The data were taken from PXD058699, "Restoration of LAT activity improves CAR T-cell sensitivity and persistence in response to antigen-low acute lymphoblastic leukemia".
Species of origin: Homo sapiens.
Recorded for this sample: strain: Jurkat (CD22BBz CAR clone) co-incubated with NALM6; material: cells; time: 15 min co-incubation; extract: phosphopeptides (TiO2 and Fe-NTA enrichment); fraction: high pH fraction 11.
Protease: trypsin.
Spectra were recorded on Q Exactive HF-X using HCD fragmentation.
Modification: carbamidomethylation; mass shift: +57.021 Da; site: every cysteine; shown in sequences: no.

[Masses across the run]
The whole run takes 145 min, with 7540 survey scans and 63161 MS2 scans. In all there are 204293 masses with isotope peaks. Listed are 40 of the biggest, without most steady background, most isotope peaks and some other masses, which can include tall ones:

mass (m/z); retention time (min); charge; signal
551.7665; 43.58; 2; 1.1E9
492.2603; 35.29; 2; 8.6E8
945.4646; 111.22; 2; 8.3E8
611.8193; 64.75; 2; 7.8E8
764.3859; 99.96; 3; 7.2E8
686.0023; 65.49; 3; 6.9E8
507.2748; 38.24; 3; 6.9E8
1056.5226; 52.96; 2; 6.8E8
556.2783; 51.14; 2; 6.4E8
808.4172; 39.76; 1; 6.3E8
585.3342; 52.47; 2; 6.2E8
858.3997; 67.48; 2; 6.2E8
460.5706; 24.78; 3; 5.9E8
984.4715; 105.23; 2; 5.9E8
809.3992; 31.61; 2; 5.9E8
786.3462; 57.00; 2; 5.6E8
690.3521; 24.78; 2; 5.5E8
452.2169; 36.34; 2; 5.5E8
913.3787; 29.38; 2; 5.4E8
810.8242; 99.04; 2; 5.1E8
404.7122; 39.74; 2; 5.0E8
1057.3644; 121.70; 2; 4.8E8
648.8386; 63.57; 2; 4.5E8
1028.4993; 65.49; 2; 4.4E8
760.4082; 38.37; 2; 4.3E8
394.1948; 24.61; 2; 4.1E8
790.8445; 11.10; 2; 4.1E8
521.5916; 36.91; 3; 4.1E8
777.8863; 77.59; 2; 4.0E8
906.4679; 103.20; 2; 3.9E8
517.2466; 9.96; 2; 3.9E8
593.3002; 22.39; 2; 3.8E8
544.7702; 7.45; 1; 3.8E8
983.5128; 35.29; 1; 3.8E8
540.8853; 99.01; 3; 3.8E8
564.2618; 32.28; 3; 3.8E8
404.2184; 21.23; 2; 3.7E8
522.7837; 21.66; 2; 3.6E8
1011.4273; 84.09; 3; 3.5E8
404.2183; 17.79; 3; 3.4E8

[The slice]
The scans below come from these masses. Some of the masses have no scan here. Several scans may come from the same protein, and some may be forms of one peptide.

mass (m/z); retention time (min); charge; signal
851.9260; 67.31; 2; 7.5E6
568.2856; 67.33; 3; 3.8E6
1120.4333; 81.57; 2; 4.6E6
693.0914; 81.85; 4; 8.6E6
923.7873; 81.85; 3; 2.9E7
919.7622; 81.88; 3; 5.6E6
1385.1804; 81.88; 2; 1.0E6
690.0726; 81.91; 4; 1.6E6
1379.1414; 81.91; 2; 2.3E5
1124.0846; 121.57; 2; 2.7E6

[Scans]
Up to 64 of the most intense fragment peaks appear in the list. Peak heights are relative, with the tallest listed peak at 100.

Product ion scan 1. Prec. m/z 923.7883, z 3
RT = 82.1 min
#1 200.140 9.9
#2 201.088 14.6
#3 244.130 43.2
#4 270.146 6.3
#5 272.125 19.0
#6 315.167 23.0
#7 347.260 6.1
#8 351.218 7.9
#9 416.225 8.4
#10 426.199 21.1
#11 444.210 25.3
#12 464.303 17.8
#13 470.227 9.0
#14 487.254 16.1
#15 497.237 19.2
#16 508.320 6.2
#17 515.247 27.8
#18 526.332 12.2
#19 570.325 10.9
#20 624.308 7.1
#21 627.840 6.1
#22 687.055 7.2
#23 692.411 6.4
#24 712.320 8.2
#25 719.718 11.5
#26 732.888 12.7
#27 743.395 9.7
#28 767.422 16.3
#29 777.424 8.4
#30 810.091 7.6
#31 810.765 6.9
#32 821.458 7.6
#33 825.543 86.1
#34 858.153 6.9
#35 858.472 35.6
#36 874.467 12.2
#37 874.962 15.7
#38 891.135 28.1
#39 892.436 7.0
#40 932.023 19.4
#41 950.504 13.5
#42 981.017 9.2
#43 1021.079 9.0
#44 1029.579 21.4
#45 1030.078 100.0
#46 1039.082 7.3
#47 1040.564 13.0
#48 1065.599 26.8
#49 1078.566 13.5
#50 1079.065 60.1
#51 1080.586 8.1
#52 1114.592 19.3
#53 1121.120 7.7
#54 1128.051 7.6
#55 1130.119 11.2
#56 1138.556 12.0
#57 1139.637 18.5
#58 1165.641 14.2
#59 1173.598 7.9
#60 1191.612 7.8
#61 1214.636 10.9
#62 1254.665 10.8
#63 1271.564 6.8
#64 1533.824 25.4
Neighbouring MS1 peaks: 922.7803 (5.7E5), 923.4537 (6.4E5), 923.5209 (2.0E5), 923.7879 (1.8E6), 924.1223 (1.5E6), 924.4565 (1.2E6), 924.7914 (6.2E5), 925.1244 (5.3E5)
Proposed peptide: SGVAEAPVGS[Phospho]K[Label:2H(4)]APS[Phospho]IDGK[Label:2H(4)]EELDLAEK[Label:2H(4)], probability 0.99
What each peak is: 201.09 internal AE; 244.13 b3; 272.13 internal AEA; 315.17 b4; 351.22 y3; 426.20 b5-H2O; 444.21 b5; 464.30 y4; 487.25 a6; 497.24 b6-H2O; 515.25 b6; 570.33 y10(2+); 624.31 internal PVGS[Phospho]K[Label:2H(4)]A; 627.84 y11(2+); 692.41 y6; 767.42 y14-H3PO4(2+); 821.46 y7; 891.14 precursor-H3PO4(3+); 950.50 y8; 981.02 y18-H3PO4(2+); 1040.56 b12-H3PO4; 1065.60 y9-NH3; 1079.07 y20-H3PO4(2+); 1114.59 y21-H3PO4(2+); 1128.05 y20(2+); 1138.56 b12; 1139.64 y10; 1214.64 y23-H3PO4(2+); 1254.67 y11; 1533.82 y14-H3PO4

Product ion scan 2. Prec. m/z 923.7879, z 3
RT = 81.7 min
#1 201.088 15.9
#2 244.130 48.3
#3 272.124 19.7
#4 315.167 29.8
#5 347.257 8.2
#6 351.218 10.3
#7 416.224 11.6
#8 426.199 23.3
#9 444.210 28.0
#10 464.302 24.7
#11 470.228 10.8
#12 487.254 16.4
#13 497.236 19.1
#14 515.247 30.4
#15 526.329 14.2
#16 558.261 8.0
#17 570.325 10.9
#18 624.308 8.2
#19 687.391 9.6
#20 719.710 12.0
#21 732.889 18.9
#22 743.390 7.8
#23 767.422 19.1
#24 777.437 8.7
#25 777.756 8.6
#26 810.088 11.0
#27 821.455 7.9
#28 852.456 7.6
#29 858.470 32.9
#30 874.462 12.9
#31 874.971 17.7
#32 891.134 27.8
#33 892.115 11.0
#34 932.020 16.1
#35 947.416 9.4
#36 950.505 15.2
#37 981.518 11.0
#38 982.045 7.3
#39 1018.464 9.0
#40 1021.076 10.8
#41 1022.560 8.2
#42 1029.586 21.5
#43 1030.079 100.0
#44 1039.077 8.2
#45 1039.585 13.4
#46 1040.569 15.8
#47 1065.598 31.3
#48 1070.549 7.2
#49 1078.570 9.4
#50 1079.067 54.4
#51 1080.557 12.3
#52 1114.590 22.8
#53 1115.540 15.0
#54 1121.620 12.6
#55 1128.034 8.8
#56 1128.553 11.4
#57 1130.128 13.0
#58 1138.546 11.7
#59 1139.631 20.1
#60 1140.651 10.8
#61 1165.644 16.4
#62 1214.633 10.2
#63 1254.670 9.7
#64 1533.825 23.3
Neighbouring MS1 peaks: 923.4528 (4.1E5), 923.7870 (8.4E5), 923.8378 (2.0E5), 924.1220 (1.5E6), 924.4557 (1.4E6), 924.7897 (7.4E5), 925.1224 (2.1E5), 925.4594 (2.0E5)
Same precursor as scan 1 and at about the same time. Recurring here: scan 1's b12, y3, y4, y7, y8, y10, y10(2+) and y11.
Proposed peptide: SGVAEAPVGS[Phospho]K[Label:2H(4)]APS[Phospho]IDGK[Label:2H(4)]EELDLAEK[Label:2H(4)], probability 0.90
What each peak is: 201.09 internal AE; 244.13 b3; 272.12 internal AEA; 315.17 b4; 351.22 y3; 426.20 b5-H2O; 444.21 b5; 464.30 y4; 487.25 a6; 497.24 b6-H2O; 515.25 b6; 570.33 y10(2+); 624.31 internal PVGS[Phospho]K[Label:2H(4)]A; 767.42 y14-H3PO4(2+); 821.46 y7; 891.13 precursor-H3PO4(3+); 950.51 y8; 1040.57 b12-H3PO4; 1065.60 y9-NH3; 1079.07 y20-H3PO4(2+); 1114.59 y21-H3PO4(2+); 1138.55 b12; 1139.63 y10; 1214.63 y23-H3PO4(2+); 1254.67 y11; 1533.83 y14-H3PO4

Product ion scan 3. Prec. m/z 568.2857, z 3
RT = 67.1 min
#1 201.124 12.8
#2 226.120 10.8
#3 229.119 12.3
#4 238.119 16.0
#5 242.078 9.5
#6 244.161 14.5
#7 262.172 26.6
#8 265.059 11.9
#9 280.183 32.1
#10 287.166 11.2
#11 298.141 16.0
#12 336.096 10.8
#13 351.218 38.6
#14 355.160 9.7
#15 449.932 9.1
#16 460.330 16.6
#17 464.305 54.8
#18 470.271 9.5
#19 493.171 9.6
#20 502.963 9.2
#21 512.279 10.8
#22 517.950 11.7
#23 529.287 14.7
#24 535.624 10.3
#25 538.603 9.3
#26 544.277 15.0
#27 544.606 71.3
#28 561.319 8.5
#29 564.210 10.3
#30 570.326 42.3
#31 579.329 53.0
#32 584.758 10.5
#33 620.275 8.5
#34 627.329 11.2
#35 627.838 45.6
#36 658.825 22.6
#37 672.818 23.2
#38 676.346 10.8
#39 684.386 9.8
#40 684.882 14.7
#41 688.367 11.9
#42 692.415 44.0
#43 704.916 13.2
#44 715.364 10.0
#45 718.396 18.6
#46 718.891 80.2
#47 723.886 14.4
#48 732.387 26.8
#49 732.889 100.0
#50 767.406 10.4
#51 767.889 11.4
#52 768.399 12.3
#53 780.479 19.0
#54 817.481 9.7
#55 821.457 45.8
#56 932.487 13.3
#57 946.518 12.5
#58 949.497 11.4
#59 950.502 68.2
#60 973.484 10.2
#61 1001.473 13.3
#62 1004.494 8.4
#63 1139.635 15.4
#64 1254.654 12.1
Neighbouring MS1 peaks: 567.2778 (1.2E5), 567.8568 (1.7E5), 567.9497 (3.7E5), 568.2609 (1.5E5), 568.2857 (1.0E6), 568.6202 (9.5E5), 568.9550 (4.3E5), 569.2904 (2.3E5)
Relative to scan 2, this peptide measures about 1066.51 Da lighter. Shared peaks include that scan's y3, y4, y7, y8, y10, y10(2+) and y11.
Proposed peptide: APS[Phospho]IDGK[Label:2H(4)]EELDLAEK[Label:2H(4)], probability 0.99
What each peak is: 201.12 internal ID-CO; 229.12 internal ID; 238.12 b3-H3PO4; 262.17 y2-H2O; 265.06 internal PS[Phospho]; 280.18 y2; 336.10 b3; 351.22 y3; 464.31 y4; 493.17 internal PS[Phospho]ID; 535.62 precursor-H3PO4(3+); 544.61 y14(3+); 561.32 y5-H2O; 564.21 b5; 570.33 y10(2+); 579.33 y5; 620.28 b11(2+); 627.84 y11(2+); 684.39 y12(2+); 684.88 y12(2+) 13C; 692.42 y6; 718.89 y13-H3PO4(2+); 767.41 y14-H3PO4(2+); 767.89 y13(2+); 821.46 y7; 932.49 y8-H2O; 950.50 y8; 1139.64 y10; 1254.65 y11

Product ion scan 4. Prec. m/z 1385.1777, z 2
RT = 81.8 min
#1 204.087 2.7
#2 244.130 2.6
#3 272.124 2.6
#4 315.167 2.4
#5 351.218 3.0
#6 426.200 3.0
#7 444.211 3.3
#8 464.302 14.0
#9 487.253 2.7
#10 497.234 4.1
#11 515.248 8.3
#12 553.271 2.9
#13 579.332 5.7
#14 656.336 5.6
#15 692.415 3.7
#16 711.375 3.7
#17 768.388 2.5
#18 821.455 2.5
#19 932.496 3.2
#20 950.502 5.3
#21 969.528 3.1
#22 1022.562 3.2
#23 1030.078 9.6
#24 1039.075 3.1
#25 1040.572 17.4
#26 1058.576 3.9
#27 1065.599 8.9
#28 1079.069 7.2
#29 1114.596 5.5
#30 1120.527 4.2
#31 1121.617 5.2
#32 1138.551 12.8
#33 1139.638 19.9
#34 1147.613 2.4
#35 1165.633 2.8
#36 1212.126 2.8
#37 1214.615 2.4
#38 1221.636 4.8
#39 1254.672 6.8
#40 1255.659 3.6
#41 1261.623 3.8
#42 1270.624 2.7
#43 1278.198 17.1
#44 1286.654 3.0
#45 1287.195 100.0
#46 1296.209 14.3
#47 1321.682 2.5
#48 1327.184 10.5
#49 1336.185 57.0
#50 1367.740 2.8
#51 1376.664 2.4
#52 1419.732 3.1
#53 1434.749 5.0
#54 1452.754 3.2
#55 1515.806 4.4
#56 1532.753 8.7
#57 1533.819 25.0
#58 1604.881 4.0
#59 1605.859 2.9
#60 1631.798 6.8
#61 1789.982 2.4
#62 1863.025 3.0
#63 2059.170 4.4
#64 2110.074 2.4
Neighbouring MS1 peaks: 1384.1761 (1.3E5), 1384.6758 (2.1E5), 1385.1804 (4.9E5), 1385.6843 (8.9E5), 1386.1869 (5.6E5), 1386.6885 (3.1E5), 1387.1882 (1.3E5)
The same neutral mass as scan 2, in a different charge state and at about the same time. Recurring here: scan 2's b6, b12, y3, y4, y7, y8, y10 and y11.
Proposed peptide: SGVAEAPVGS[Phospho]K[Label:2H(4)]APS[Phospho]IDGK[Label:2H(4)]EELDLAEK[Label:2H(4)], probability 0.99
What each peak is: 244.13 b3; 272.12 internal AEA; 315.17 b4; 351.22 y3; 426.20 b5-H2O; 444.21 b5; 464.30 y4; 487.25 a6; 497.23 b6-H2O; 515.25 b6; 553.27 internal PVGS[Phospho]K[Label:2H(4)]; 579.33 y5; 692.42 y6; 711.38 b8; 768.39 b9; 821.46 y7; 932.50 y8-H2O; 950.50 y8; 969.53 b11-H3PO4; 1040.57 b12-H3PO4; 1065.60 y9-NH3; 1079.07 y20-H3PO4(2+); 1114.60 y21-H3PO4(2+); 1120.53 b12-H2O; 1121.62 y10-H2O; 1138.55 b12; 1139.64 y10; 1214.62 y23-H3PO4(2+); 1254.67 y11; 1336.19 precursor-H3PO4(2+); 1367.74 y12; 1376.66 precursor-NH3(2+); 1532.75 b16-H3PO4; 1533.82 y14-H3PO4; 1604.88 y15-H3PO4; 1631.80 y14

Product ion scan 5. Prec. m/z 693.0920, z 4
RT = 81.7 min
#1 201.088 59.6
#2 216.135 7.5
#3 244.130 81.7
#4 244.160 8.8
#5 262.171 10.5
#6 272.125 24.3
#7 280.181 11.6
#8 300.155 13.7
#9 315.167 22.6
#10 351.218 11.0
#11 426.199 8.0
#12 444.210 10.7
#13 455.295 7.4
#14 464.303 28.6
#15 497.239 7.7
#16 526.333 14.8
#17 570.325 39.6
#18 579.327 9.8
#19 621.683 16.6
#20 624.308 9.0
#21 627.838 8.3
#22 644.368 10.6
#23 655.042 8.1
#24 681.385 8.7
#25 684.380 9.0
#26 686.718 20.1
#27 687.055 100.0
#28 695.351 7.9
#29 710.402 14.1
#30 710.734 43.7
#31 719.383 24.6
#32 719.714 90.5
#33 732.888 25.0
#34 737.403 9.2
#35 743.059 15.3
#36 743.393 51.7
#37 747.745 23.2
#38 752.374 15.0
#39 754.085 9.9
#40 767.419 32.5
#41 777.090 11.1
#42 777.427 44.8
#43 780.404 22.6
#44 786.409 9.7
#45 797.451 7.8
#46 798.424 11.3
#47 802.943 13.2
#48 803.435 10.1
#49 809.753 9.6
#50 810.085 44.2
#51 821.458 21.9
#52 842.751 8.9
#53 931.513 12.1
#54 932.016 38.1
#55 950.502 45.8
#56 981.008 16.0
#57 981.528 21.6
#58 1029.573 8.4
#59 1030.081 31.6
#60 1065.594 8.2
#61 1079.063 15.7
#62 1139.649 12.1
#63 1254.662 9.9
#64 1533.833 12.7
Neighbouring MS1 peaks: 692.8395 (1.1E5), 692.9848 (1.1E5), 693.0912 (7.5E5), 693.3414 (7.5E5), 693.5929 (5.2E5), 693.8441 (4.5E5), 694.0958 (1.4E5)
The same neutral mass as scan 4, at another charge and at about the same time. The peaks in common include scan 4's b5, y3, y4, y5, y7, y8, y10 and y11.
Proposed peptide: SGVAEAPVGS[Phospho]K[Label:2H(4)]APS[Phospho]IDGK[Label:2H(4)]EELDLAEK[Label:2H(4)], probability 0.99
What each peak is: 216.14 a3; 244.13 b3; 262.17 y2-H2O; 272.13 internal AEA; 280.18 y2; 300.16 internal VAE; 315.17 b4; 351.22 y3; 426.20 b5-H2O; 444.21 b5; 464.30 y4; 497.24 b6-H2O; 570.33 y10(2+); 579.33 y5; 624.31 internal PVGS[Phospho]K[Label:2H(4)]A; 627.84 y11(2+); 684.38 y12(2+); 752.37 y20(3+); 767.42 y14-H3PO4(2+); 802.94 y15-H3PO4(2+); 821.46 y7; 842.75 y23(3+); 950.50 y8; 981.01 y18-H3PO4(2+); 1065.59 y9-NH3; 1079.06 y20-H3PO4(2+); 1139.65 y10; 1254.66 y11; 1533.83 y14-H3PO4

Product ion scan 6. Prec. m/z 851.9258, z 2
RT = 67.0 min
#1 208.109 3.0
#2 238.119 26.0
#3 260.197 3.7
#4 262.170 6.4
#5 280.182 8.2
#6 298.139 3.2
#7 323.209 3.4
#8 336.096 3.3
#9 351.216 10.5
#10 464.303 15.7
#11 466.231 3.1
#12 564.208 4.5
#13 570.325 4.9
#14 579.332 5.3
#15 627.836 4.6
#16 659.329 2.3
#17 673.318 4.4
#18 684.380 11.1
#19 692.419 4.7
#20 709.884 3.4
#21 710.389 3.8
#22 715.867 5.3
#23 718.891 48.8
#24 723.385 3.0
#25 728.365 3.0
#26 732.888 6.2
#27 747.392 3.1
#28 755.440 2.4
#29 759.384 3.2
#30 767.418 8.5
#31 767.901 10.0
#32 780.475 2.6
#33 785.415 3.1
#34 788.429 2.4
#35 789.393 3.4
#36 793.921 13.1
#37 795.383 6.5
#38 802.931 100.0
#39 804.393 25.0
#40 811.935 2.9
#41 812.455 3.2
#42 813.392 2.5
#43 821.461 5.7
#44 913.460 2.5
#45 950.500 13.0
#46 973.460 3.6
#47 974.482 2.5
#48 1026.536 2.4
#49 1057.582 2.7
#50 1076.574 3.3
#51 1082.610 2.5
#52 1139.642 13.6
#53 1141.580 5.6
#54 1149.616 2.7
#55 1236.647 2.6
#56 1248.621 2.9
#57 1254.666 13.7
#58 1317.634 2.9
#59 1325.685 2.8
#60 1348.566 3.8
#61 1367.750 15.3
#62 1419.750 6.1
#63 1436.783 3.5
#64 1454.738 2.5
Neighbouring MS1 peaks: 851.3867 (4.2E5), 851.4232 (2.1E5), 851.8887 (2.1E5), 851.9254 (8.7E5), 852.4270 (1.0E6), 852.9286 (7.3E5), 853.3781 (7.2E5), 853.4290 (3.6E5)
Same neutral mass as scan 3, in a different charge state and at about the same time. The peaks in common include scan 3's y6, y7, y8, y10, y10(2+), y11, y11(2+) and y12(2+).
Proposed peptide: APS[Phospho]IDGK[Label:2H(4)]EELDLAEK[Label:2H(4)], probability 0.99
What each peak is: 238.12 b3-H3PO4; 262.17 y2-H2O; 280.18 y2; 336.10 b3; 351.22 y3; 464.30 y4; 466.23 b5-H3PO4; 564.21 b5; 570.33 y10(2+); 579.33 y5; 627.84 y11(2+); 684.38 y12(2+); 692.42 y6; 718.89 y13-H3PO4(2+); 767.42 y14-H3PO4(2+); 802.93 precursor-H3PO4(2+); 821.46 y7; 913.46 b9-H3PO4; 950.50 y8; 1026.54 b10-H3PO4; 1082.61 y9; 1139.64 y10; 1141.58 b11-H3PO4; 1236.65 y11-H2O; 1254.67 y11; 1325.69 b13-H3PO4; 1367.75 y12; 1436.78 y13-H3PO4; 1454.74 b14-H3PO4

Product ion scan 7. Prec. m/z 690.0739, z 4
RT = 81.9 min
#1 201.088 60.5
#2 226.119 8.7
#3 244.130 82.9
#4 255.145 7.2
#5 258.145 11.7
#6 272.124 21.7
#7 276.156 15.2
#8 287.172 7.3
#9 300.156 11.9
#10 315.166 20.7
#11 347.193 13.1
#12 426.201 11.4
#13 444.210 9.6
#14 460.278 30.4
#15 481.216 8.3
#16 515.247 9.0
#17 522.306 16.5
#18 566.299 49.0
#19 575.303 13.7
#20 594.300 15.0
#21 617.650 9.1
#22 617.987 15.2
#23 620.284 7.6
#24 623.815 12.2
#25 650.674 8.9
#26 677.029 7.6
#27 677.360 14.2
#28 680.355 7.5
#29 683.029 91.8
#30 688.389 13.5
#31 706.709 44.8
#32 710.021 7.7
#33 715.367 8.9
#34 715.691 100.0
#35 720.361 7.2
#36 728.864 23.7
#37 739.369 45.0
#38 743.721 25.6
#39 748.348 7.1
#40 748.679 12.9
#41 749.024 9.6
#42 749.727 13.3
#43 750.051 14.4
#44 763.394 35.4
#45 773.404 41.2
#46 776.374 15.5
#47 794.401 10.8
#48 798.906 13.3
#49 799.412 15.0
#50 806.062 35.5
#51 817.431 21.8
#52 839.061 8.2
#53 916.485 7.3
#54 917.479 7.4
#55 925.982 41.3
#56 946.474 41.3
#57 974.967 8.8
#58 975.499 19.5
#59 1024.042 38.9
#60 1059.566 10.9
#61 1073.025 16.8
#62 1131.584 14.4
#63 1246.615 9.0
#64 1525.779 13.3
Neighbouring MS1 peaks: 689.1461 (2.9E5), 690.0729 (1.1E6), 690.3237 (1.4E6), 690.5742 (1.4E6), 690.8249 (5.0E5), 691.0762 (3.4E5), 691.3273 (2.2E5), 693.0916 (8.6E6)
Relative to scan 5, this peptide measures about 12.07 Da lighter. The peaks in common include that scan's b3, b4 and b5. Moved by the same mass, divided by the ion's charge: scan 5's y20(3+) to 748.35.
Proposed peptide: SGVAEAPVGS[Phospho]KAPS[Phospho]IDGKEELDLAEK, probability 0.99
What each peak is: 226.12 b3-H2O; 244.13 b3; 258.15 y2-H2O; 272.12 internal AEA; 276.16 y2; 287.17 a4; 300.16 internal VAE; 315.17 b4; 347.19 y3; 426.20 b5-H2O; 444.21 b5; 460.28 y4; 515.25 b6; 566.30 y10(2+); 575.30 y5; 620.28 internal PVGS[Phospho]KA; 623.82 y11(2+); 680.36 y12(2+); 688.39 y6; 748.35 y20(3+); 748.68 y20(3+) 13C; 763.39 y14-H3PO4(2+); 798.91 y15-H3PO4(2+); 799.41 y15-H3PO4(2+) 13C; 817.43 y7; 946.47 y8; 974.97 y18-H3PO4(2+); 1073.03 y20-H3PO4(2+); 1131.58 y10; 1246.62 y11; 1525.78 y14-H3PO4

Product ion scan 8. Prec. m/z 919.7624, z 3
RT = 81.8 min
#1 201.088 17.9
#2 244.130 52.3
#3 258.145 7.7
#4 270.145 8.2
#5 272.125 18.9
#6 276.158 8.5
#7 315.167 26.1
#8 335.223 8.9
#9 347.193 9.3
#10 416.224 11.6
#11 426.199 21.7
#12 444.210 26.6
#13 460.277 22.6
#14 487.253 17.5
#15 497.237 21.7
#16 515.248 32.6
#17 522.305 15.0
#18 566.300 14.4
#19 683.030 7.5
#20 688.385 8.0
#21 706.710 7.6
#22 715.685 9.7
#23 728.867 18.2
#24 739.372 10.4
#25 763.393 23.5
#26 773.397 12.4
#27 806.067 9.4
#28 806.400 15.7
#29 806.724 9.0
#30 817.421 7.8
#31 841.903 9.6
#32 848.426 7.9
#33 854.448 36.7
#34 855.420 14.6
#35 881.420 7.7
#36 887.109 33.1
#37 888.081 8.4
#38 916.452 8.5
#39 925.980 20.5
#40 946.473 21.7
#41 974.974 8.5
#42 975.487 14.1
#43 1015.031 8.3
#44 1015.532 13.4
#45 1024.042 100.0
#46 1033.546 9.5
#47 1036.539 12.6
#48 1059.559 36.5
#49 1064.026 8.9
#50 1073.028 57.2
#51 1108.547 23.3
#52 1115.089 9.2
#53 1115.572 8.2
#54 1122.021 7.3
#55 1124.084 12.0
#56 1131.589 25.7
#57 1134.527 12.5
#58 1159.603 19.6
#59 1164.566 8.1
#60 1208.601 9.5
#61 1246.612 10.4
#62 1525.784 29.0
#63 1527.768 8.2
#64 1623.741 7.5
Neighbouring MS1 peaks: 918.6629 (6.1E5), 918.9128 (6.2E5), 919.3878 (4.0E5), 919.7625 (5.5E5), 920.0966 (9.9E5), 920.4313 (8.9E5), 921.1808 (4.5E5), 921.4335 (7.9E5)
Same neutral mass as scan 7, at another charge and at about the same time. The peaks in common include scan 7's y2, y3, y4, y6, y8, y10, y10(2+) and y11.
Proposed peptide: SGVAEAPVGS[Phospho]KAPS[Phospho]IDGKEELDLAEK, probability 0.99
What each peak is: 201.09 internal AE; 244.13 b3; 258.15 y2-H2O; 272.13 internal AEA; 276.16 y2; 315.17 b4; 347.19 y3; 426.20 b5-H2O; 444.21 b5; 460.28 y4; 487.25 a6; 497.24 b6-H2O; 515.25 b6; 566.30 y10(2+); 688.39 y6; 763.39 y14-H3PO4(2+); 887.11 precursor-H3PO4(3+); 946.47 y8; 974.97 y18-H3PO4(2+); 1036.54 b12-H3PO4; 1073.03 y20-H3PO4(2+); 1108.55 y21-H3PO4(2+); 1122.02 y20(2+); 1131.59 y10; 1134.53 b12; 1208.60 y23-H3PO4(2+); 1246.61 y11; 1525.78 y14-H3PO4; 1623.74 y14

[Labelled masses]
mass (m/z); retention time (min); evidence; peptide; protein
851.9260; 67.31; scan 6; APS[Phospho]IDGK[Label:2H(4)]EELDLAEK[Label:2H(4)]; BRD8 (or a close relative)
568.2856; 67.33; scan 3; APS[Phospho]IDGK[Label:2H(4)]EELDLAEK[Label:2H(4)]; BRD8 (or a close relative)
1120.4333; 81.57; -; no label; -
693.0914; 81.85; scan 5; SGVAEAPVGS[Phospho]K[Label:2H(4)]APS[Phospho]IDGK[Label:2H(4)]EELDLAEK[Label:2H(4)]; BRD8 (or a close relative)
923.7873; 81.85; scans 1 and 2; SGVAEAPVGS[Phospho]K[Label:2H(4)]APS[Phospho]IDGK[Label:2H(4)]EELDLAEK[Label:2H(4)]; BRD8 (or a close relative)
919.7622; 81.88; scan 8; SGVAEAPVGS[Phospho]KAPS[Phospho]IDGKEELDLAEK; BRD8 (or a close relative)
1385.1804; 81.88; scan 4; SGVAEAPVGS[Phospho]K[Label:2H(4)]APS[Phospho]IDGK[Label:2H(4)]EELDLAEK[Label:2H(4)]; BRD8 (or a close relative)
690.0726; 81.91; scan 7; SGVAEAPVGS[Phospho]KAPS[Phospho]IDGKEELDLAEK; BRD8 (or a close relative)
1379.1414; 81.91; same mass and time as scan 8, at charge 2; SGVAEAPVGS[Phospho]KAPS[Phospho]IDGKEELDLAEK; BRD8 (or a close relative)
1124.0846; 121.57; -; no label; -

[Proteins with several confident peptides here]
- Scans 1, 2, 3, 4, 5, 6, 7 and 8: 2 peptides of Isoform 2 of Bromodomain-containing protein 8 (BRD8, Q9H0E9-2). These scans cover residues 447-472 of its 951 residues. Each could also come from a close relative.